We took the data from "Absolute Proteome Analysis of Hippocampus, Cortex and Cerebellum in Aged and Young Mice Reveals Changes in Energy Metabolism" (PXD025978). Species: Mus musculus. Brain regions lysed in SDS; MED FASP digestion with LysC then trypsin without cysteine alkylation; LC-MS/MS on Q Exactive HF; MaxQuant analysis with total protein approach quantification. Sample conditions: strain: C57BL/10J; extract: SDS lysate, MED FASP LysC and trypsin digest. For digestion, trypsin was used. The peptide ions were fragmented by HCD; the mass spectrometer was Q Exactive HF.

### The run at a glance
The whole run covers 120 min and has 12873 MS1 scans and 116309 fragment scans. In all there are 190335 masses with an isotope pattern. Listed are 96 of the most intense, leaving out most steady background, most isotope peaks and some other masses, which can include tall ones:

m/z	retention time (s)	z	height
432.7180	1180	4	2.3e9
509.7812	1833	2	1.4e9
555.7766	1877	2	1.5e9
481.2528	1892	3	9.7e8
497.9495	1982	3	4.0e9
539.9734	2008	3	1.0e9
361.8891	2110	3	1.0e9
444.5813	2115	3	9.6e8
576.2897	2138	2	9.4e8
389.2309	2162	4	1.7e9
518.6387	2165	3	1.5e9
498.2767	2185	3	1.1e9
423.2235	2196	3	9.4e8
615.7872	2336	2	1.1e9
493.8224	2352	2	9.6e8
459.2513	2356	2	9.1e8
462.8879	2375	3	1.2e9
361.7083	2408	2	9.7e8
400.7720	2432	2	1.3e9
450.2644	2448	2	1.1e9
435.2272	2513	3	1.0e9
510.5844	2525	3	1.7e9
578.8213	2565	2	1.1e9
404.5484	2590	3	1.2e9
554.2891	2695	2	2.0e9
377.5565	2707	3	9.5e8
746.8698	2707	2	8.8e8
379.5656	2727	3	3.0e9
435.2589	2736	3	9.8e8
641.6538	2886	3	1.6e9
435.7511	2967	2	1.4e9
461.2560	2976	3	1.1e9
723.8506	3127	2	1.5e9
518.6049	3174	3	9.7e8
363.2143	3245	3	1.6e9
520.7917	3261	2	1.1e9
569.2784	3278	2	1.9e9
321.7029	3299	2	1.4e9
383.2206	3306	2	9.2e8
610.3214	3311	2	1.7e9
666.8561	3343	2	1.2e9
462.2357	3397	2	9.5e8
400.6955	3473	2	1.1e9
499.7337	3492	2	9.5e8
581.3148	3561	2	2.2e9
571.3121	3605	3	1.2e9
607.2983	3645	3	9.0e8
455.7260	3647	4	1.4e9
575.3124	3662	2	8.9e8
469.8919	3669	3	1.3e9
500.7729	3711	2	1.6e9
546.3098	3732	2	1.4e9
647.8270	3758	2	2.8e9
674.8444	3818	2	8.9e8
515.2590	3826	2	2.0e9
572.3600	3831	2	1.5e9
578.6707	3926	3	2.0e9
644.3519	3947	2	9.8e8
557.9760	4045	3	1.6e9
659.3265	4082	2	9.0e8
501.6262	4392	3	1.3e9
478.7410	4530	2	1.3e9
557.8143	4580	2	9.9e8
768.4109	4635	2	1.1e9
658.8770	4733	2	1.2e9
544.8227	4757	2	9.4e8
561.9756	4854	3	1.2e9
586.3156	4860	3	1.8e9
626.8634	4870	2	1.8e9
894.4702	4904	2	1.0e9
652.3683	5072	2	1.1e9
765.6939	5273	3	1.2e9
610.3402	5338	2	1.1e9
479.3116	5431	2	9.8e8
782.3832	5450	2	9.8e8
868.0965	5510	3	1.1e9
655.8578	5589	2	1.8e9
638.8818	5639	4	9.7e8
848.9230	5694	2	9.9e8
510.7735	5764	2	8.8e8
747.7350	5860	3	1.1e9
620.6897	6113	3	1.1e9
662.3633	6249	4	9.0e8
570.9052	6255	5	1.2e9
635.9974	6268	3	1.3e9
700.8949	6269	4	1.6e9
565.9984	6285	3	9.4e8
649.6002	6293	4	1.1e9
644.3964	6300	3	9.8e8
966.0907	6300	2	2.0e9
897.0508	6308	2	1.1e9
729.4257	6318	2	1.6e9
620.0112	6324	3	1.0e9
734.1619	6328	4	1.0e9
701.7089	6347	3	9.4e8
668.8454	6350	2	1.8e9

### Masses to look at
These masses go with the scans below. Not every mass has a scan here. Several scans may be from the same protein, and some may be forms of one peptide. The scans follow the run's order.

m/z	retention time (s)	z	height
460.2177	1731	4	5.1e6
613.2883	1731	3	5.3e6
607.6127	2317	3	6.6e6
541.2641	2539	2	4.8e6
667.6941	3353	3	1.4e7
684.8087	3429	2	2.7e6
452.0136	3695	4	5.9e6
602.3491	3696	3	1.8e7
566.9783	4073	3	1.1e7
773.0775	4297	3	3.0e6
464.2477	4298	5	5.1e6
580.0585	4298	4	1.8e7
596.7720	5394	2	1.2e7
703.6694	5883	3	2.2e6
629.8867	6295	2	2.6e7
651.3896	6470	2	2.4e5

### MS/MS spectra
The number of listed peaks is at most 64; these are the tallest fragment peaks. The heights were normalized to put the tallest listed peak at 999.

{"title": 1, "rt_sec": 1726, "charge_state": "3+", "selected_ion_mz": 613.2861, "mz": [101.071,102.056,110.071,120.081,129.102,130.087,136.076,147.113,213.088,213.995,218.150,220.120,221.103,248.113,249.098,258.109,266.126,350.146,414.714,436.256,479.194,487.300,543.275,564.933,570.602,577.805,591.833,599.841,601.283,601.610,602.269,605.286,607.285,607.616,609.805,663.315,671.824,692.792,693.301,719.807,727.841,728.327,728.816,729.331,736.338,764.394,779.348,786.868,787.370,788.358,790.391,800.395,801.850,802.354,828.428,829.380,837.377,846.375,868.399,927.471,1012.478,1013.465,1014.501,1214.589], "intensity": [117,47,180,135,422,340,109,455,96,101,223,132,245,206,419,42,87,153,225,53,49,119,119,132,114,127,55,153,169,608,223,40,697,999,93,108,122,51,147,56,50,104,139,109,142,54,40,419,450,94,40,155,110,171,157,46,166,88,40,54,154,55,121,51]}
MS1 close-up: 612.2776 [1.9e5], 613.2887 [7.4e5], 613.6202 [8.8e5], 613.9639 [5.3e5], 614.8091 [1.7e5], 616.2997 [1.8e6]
Proposed peptides:
1) QHTEQEASYGRDAFAK (confidence 99%)
Ion assignments: 607.616 = parent-NH3^3, 607.285 = parent-H2O^3, 147.113 = y1, 787.370 = y14^2 M+1, 129.102 = y1-H2O, 249.098 = b2-NH3, 786.868 = y14^2, 130.087 = y1-NH3, 218.150 = y2, 248.113 = b2-H2O, 110.071 = imm. H, 802.354 = b14-H2O^2 M+1, 837.377 = b15-H2O^2, 350.146 = b3-NH3, 736.338 = y13^2, 728.816 = b13-NH3^2, 120.081 = imm. F, 671.824 = y12^2, 1014.501 = y9, 543.275 = y10^2, 101.071 = a1, 570.602 = y15^3, 801.850 = b14-H2O^2, 136.076 = imm. Y, 663.315 = y12-NH3^2, 846.375 = b15^2, 266.126 = b2, 927.471 = y8, 436.256 = y4, 692.792 = b12-H2O^2, 1214.589 = y11, 479.194 = b4-NH3, 102.056 = imm. E, 258.109 = int(EQ)

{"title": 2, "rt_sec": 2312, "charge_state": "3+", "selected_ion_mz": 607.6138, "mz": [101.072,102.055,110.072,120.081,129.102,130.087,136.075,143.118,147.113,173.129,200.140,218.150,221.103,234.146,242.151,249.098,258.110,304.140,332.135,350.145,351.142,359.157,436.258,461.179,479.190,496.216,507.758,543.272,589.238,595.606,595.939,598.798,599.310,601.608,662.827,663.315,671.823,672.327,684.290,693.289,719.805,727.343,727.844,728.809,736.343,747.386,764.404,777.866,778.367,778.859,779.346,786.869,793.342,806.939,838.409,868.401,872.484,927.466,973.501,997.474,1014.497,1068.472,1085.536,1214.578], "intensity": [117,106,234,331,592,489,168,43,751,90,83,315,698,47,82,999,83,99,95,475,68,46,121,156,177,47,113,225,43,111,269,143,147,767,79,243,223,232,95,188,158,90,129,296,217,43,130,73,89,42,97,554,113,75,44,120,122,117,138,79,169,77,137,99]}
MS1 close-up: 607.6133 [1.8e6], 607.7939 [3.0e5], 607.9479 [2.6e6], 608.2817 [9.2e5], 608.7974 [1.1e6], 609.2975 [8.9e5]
Compared with scan 1, the neutral mass is about 17.02 Da lighter. The peaks in common include scan 1's y4, y8, y9, y10^2, y11, y12^2, y13^2 and y14^2.
Proposed peptides:
1) [-17.0265]-QHTEQEASYGRDAFAK (confidence 99%)
Ion assignments: 249.098 = b2, 601.608 = parent-H2O^3, 147.113 = y1, 221.103 = a2, 129.102 = y1-H2O, 786.869 = y14^2, 130.087 = y1-NH3, 350.145 = b3, 120.081 = imm. F, 218.150 = y2, 728.809 = b13^2, 663.315 = y12-NH3^2, 110.072 = imm. H, 672.327 = y12^2 M+1, 543.272 = y10^2, 671.823 = y12^2, 736.343 = y13^2, 693.289 = b12^2, 479.190 = b4, 1014.497 = y9, 136.075 = imm. Y, 719.805 = b13-H2O^2, 461.179 = b4-H2O, 1085.536 = y10, 764.404 = y7, 727.844 = y13-H2O^2 M+1, 436.258 = y4, 927.466 = y8, 101.072 = imm. Q, 793.342 = b14-H2O^2, 507.758 = y9^2, 102.055 = imm. E, 1214.578 = y11, 684.290 = b12-H2O^2, 332.135 = b3-H2O, 727.343 = y13-H2O^2, 778.367 = y14-H2O^2 M+1, 200.140 = y2-H2O, 258.110 = int(EQ), 997.474 = y9-NH3, 777.866 = y14-H2O^2, 496.216 = int(HTEQ), 359.157 = int(TEQ), 589.238 = b5-H2O, 747.386 = y7-NH3

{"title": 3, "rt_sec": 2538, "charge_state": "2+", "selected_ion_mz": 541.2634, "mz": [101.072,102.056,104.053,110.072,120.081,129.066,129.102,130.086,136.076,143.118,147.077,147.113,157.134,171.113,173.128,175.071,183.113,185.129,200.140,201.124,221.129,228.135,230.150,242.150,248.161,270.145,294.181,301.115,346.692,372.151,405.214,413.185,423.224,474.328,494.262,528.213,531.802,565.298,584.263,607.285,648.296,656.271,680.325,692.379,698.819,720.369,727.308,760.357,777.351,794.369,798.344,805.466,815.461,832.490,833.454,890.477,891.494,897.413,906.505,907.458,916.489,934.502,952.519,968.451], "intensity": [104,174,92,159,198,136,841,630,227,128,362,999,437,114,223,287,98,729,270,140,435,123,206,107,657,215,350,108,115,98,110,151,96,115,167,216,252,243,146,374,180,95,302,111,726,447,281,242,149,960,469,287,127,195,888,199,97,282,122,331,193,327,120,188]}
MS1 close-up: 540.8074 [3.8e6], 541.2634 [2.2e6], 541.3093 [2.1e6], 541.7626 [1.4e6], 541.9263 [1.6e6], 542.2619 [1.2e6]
Proposed peptides:
1) SSINDAAEFK (confidence 99%)
Ion assignments: 147.113 = y1, 794.369 = y7, 129.102 = y1-H2O, 130.086 = y1-NH3, 147.077 = a2, 294.181 = y2, 907.458 = y8, 680.325 = y6, 175.071 = b2, 565.298 = y5, 270.145 = b3-H2O, 120.081 = imm. F, 102.056 = imm. E, 494.262 = y4, 405.214 = y3-H2O, 301.115 = int(NDA), 372.151 = int(NDAA), 423.224 = y3

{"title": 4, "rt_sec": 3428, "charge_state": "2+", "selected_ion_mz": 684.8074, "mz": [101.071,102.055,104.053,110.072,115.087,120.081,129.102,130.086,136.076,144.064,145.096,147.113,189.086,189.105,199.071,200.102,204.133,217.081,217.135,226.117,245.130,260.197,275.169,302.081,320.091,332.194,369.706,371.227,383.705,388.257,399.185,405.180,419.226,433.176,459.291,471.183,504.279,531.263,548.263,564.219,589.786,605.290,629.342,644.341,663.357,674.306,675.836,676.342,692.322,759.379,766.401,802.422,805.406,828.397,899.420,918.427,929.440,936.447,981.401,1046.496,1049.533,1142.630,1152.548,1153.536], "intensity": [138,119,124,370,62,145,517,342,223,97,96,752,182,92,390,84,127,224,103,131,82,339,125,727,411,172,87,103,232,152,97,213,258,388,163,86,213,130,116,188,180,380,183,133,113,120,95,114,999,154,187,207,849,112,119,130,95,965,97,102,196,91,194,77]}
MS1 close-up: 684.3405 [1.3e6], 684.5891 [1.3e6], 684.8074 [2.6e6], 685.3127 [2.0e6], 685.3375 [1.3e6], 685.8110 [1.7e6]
Proposed peptides:
1) DTCIMISGESGAGK (confidence 90%)
Ion assignments: 692.322 = y8, 936.447 = y10, 805.406 = y9, 147.113 = y1, 302.081 = b3-H2O, 129.102 = y1-H2O, 320.091 = b3, 199.071 = b2-H2O, 433.176 = b4, 605.290 = y7, 130.086 = y1-NH3, 419.226 = y5, 217.081 = b2, 405.180 = a4, 1049.533 = y11, 1152.548 = y12, 564.219 = b5, 189.086 = a2, 332.194 = y4, 204.133 = y2, 275.169 = y3, 104.053 = imm. M, 674.306 = y8-H2O, 102.055 = imm. E, 548.263 = y6, 217.135 = int(IM-CO), 245.130 = int(IM)

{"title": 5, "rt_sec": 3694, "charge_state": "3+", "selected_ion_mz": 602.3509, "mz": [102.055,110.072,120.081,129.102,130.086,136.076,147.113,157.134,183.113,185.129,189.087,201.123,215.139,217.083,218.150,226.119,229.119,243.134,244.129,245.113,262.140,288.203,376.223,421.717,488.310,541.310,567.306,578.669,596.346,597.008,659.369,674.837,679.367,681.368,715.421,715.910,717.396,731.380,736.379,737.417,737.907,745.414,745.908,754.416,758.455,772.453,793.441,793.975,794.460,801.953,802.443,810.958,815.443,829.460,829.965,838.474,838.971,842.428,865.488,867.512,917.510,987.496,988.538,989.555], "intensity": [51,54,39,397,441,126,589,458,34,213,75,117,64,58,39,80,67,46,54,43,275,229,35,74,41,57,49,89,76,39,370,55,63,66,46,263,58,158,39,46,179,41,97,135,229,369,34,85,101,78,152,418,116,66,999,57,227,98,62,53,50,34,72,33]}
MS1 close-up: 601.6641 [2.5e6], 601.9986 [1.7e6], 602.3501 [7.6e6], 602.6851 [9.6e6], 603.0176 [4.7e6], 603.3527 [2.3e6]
Proposed peptides:
1) ALLYRTVATGRDIIDK (confidence 99%)
Ion assignments: 829.965 = b15^2, 147.113 = y1, 157.134 = a2, 130.086 = y1-NH3, 810.958 = y14^2, 129.102 = y1-H2O, 659.369 = b12^2, 772.453 = b14^2, 262.140 = y2, 715.910 = b13^2, 185.129 = b2, 802.443 = y14-NH3^2, 754.416 = y13^2, 136.076 = imm. Y, 201.123 = int(TV), 745.908 = y13-NH3^2, 578.669 = y15^3, 801.953 = y14-H2O^2, 596.346 = parent-H2O^3, 988.538 = y9, 229.119 = int(DI), 244.129 = y2-H2O, 917.510 = y8, 245.113 = y2-NH3, 745.414 = y13-H2O^2, 488.310 = y4, 183.113 = int(TV-H2O)

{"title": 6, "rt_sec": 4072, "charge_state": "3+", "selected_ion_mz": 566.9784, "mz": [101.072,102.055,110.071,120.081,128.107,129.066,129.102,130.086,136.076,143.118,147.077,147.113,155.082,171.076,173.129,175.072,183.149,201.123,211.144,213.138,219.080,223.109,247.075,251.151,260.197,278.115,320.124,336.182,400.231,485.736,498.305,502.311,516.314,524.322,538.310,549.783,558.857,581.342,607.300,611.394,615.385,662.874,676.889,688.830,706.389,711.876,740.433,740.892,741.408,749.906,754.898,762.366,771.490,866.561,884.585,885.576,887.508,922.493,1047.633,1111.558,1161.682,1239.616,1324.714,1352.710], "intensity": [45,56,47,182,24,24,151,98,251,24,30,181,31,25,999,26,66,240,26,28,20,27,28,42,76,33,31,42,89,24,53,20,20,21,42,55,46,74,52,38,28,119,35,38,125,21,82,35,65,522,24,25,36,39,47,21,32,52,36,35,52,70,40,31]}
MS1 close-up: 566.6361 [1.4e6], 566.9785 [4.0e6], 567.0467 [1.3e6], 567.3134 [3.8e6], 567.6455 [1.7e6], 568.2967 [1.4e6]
Proposed peptides:
1) SLSSYNYIRVGAQLK (confidence 99%)
Ion assignments: 173.129 = a2, 749.906 = y13^2, 136.076 = imm. Y, 201.123 = b2, 147.113 = y1, 129.102 = y1-H2O, 706.389 = y12^2, 662.874 = y11^2, 130.086 = y1-NH3, 260.197 = y2, 581.342 = y10^2, 1161.682 = y10, 101.072 = imm. Q, 771.490 = y7, 1047.633 = y9, 278.115 = int(YN), 147.077 = int(SS-CO), 615.385 = y6, 175.072 = int(SS), 129.066 = int(GA), 524.322 = y9^2, 516.314 = y5

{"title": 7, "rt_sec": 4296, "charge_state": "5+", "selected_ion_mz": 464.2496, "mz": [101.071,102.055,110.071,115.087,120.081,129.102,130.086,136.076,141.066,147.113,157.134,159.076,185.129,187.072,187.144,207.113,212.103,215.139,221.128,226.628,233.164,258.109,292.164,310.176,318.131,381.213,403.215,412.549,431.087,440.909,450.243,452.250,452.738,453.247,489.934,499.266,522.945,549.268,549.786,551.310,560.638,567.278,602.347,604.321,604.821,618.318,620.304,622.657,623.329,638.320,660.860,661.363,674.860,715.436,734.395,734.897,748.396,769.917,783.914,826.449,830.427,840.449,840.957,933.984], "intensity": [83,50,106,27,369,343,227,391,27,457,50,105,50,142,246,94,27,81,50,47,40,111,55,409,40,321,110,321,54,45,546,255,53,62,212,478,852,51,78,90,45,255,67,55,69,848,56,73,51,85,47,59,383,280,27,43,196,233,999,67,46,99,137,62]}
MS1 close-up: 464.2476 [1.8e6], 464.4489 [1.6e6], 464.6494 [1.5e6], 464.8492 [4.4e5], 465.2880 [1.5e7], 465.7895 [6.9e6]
Proposed peptides:
1) GRELYERPPHLFAIADAAYK (confidence 98%)
Ion assignments: 783.914 = b13^2, 522.945 = b13^3, 618.318 = b10^2, 450.243 = b11^3, 499.266 = b12^3, 147.113 = y1, 310.176 = y2, 136.076 = imm. Y, 674.860 = b11^2, 120.081 = imm. F, 129.102 = y1-H2O, 412.549 = b10^3, 381.213 = y3, 452.250 = y4, 567.278 = y5, 130.086 = y1-NH3, 748.396 = b12^2, 187.072 = int(AD), 840.957 = b14^2 M+1, 258.109 = int(ADA), 110.071 = imm. H, 159.076 = int(AD-CO), 840.449 = b14^2, 638.320 = y6, 549.786 = b9^2, 622.657 = b16^3, 620.304 = y6-H2O, 292.164 = y2-H2O, 452.738 = b7^2, 549.268 = y5-H2O, 185.129 = int(AI), 157.134 = int(AI-CO), 102.055 = imm. E, 226.628 = y4^2, 560.638 = b14^3

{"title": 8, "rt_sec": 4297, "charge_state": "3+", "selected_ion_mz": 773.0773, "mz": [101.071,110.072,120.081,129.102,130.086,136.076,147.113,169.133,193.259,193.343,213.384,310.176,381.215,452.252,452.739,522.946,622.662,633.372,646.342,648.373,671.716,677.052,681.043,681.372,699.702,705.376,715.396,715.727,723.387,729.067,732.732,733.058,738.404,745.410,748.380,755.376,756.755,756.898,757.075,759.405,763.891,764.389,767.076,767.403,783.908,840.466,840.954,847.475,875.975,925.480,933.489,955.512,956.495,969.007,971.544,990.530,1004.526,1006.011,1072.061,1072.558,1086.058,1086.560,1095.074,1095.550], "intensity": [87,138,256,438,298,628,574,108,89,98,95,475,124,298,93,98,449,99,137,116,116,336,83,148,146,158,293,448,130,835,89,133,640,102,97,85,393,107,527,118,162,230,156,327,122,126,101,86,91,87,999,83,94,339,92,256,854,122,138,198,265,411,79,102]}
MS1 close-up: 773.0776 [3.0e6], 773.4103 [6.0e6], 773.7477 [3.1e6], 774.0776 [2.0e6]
Same neutral mass as scan 7, in a different charge state and at about the same time. The peaks in common include that scan's b7^2, b13^2, y1, y2, y3 and y4.
Proposed peptides:
1) GRELYERPPHLFAIADAAYK (confidence 90%)
Ion assignments: 933.489 = b16^2, 1004.526 = b18^2, 136.076 = imm. Y, 147.113 = y1, 310.176 = y2, 129.102 = y1-H2O, 1086.560 = b19^2 M+1, 969.007 = b17^2, 767.403 = parent-NH3^3, 130.086 = y1-NH3, 452.252 = y4, 1086.058 = b19^2, 120.081 = imm. F, 767.076 = parent-H2O^3, 110.072 = imm. H, 381.215 = y3, 783.908 = b13^2, 840.954 = y15-H2O^2, 452.739 = b7^2, 875.975 = b15^2

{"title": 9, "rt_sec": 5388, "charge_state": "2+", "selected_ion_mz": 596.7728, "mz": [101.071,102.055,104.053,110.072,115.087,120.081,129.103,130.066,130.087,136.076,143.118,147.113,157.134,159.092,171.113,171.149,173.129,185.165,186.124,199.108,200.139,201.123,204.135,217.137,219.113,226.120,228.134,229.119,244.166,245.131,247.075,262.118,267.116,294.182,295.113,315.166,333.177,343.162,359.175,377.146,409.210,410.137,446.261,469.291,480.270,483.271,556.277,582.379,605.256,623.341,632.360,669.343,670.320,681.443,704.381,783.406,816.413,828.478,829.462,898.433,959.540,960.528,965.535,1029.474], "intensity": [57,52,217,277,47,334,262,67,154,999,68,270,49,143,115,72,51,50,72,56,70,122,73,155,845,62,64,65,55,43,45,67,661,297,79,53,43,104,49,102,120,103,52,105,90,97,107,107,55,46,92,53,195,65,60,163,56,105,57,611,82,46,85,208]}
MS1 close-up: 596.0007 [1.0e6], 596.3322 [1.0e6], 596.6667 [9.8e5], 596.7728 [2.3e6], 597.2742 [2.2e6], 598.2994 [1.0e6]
Proposed peptides:
1) YMDINFDFK (confidence 99%)
Ion assignments: 136.076 = imm. Y, 267.116 = a2, 898.433 = y7, 120.081 = imm. F, 294.182 = y2, 147.113 = y1, 129.103 = y1-H2O, 104.053 = imm. M, 1029.474 = y8, 670.320 = y5, 783.406 = y6, 130.087 = y1-NH3, 201.123 = int(DI-CO), 409.210 = y3, 556.277 = y4, 343.162 = int(DIN), 410.137 = b3, 377.146 = int(NFD), 295.113 = b2, 200.139 = int(IN-CO), 262.118 = int(NF), 229.119 = int(DI), 228.134 = int(IN), 247.075 = int(MD)

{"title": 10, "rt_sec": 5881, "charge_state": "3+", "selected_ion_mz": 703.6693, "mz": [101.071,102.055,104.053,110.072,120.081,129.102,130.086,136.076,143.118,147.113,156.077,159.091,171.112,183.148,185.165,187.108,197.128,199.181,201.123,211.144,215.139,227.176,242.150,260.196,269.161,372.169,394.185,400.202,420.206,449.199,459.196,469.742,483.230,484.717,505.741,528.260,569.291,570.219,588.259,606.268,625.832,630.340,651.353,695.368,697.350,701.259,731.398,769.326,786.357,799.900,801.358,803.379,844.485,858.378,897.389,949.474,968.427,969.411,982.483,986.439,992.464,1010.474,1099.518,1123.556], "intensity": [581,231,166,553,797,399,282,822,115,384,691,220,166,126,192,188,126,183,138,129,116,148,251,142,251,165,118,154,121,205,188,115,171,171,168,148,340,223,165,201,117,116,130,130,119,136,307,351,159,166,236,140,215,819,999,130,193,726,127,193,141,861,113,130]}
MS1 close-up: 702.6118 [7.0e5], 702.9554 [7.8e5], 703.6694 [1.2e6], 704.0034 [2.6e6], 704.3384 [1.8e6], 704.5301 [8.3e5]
Proposed peptides:
1) SFHSFYQLLQGGSEQMLH (confidence 99%)
Ion assignments: 897.389 = b7, 1010.474 = b8, 136.076 = imm. Y, 858.378 = y8, 120.081 = imm. F, 969.411 = y9-NH3, 156.077 = y1, 101.071 = imm. Q, 110.072 = imm. H, 769.326 = b6, 242.150 = int(QL), 269.161 = y2, 801.358 = y7, 102.055 = imm. E, 449.199 = b7^2, 606.268 = b5, 968.427 = y9-H2O, 986.439 = y9, 459.196 = b4, 199.181 = int(LL-CO), 484.717 = y9-H2O^2, 505.741 = b8^2, 104.053 = imm. M, 372.169 = b3, 588.259 = b5-H2O, 400.202 = y3, 528.260 = y4, 227.176 = int(LL), 992.464 = b8-H2O, 1123.556 = b9, 982.483 = a8, 1099.518 = y10

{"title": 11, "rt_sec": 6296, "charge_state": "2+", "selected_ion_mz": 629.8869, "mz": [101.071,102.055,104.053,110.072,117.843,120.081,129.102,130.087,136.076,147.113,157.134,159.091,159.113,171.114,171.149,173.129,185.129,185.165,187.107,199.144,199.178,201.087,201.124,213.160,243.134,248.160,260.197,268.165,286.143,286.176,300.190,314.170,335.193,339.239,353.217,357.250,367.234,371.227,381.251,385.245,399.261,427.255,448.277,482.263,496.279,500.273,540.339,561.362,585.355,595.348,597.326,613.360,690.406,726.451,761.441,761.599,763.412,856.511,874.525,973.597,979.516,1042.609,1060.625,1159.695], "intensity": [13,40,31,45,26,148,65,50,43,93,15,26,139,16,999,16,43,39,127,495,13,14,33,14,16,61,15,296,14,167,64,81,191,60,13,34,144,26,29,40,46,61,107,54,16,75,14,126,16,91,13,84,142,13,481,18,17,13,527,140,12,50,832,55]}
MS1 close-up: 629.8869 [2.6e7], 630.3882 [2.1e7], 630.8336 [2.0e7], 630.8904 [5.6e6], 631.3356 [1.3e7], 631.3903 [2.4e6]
Proposed peptides:
1) VVSVIAELLSTK (confidence 99%)
Ion assignments: 171.149 = a2, 1060.625 = y10, 874.525 = y8, 199.144 = b2, 761.441 = y7, 268.165 = b3-H2O, 335.193 = y3, 286.176 = b3, 367.234 = b4-H2O, 690.406 = y6, 973.597 = y9, 159.113 = int(VS-CO), 187.107 = int(VS), 561.362 = y5, 448.277 = y4, 147.113 = y1, 314.170 = int(IAE), 129.102 = y1-H2O, 300.190 = int(SVI), 427.255 = int(IAEL), 248.160 = y2, 1159.695 = y11, 130.087 = y1-NH3, 1042.609 = y10-H2O, 399.261 = int(VSVI), 185.129 = int(IA), 385.245 = b4, 102.055 = imm. E, 185.165 = int(VI-CO), 357.250 = a4, 201.124 = int(LS), 371.227 = int(SVIA), 243.134 = int(EL), 173.129 = int(LS-CO), 157.134 = int(IA-CO), 213.160 = int(VI), 201.087 = int(AE), 856.511 = y8-H2O

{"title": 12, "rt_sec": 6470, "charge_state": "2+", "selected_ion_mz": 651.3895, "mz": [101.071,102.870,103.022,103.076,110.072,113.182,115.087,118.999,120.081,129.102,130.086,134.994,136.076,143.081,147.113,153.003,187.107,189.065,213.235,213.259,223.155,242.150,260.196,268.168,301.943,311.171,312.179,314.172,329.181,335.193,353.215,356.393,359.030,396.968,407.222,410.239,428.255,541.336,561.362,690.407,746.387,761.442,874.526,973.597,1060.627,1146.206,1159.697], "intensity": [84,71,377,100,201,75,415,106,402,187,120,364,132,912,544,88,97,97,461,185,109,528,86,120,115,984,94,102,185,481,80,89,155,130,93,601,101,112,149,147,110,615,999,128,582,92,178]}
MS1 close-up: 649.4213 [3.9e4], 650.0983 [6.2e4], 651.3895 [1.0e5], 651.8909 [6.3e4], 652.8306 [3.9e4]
Relative to scan 11, this peptide measures about 43.01 Da heavier. Shared peaks include that scan's y3, y5, y6, y7, y8, y9, y10 and y11. Shifted by that mass: that scan's b2 to 242.150, b3 to 329.181, b4 to 428.255.
Proposed peptides:
1) [+43.0058]-VVSVIAELLSTK (confidence 85%)
2) another sequence or form (confidence 15%)
Ion assignments: 874.526 = y8, 311.171 = b3-H2O, 143.081 = b1, 761.442 = y7, 410.239 = b4-H2O, 1060.627 = y10, 147.113 = y1, 242.150 = b2, 335.193 = y3, 115.087 = a1, 129.102 = y1-H2O, 329.181 = b3, 1159.697 = y11, 561.362 = y5, 690.407 = y6, 973.597 = y9, 130.086 = y1-NH3, 541.336 = b5, 314.172 = int(IAE), 428.255 = b4, 187.107 = int(VS)

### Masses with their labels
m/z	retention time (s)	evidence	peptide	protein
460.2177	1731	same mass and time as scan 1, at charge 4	QHTEQEASYGRDAFAK	Myo1d
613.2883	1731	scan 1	QHTEQEASYGRDAFAK	Myo1d
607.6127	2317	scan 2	[-17.0265]-QHTEQEASYGRDAFAK	Myo1d
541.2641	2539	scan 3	SSINDAAEFK	Myo1d
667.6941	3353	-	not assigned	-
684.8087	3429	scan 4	DTCIMISGESGAGK	Myo1d
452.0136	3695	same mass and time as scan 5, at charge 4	ALLYRTVATGRDIIDK	Myo1d
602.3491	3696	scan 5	ALLYRTVATGRDIIDK	Myo1d
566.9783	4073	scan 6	SLSSYNYIRVGAQLK	Myo1d
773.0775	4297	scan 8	GRELYERPPHLFAIADAAYK	Myo1d
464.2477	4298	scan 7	GRELYERPPHLFAIADAAYK	Myo1d
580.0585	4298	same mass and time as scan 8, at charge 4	GRELYERPPHLFAIADAAYK	Myo1d
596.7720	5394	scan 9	YMDINFDFK	Myo1d (or a close relative)
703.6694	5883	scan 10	SFHSFYQLLQGGSEQMLH	Myo1d
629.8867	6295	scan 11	VVSVIAELLSTK	Myo1d
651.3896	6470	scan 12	[+43.0058]-VVSVIAELLSTK	Myo1d

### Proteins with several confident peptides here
- Scans 1, 2, 3, 4, 5, 6, 7, 8, 9, 10, 11 and 12: 9 peptides of Unconventional myosin-Id (Myo1d, Q5SYD0). These scans cover residues 68-87, 95-108, 165-173, 200-217, 224-248, 296-307 and 314-345 of its 1006 residues. 1 of the peptides could also come from a close relative.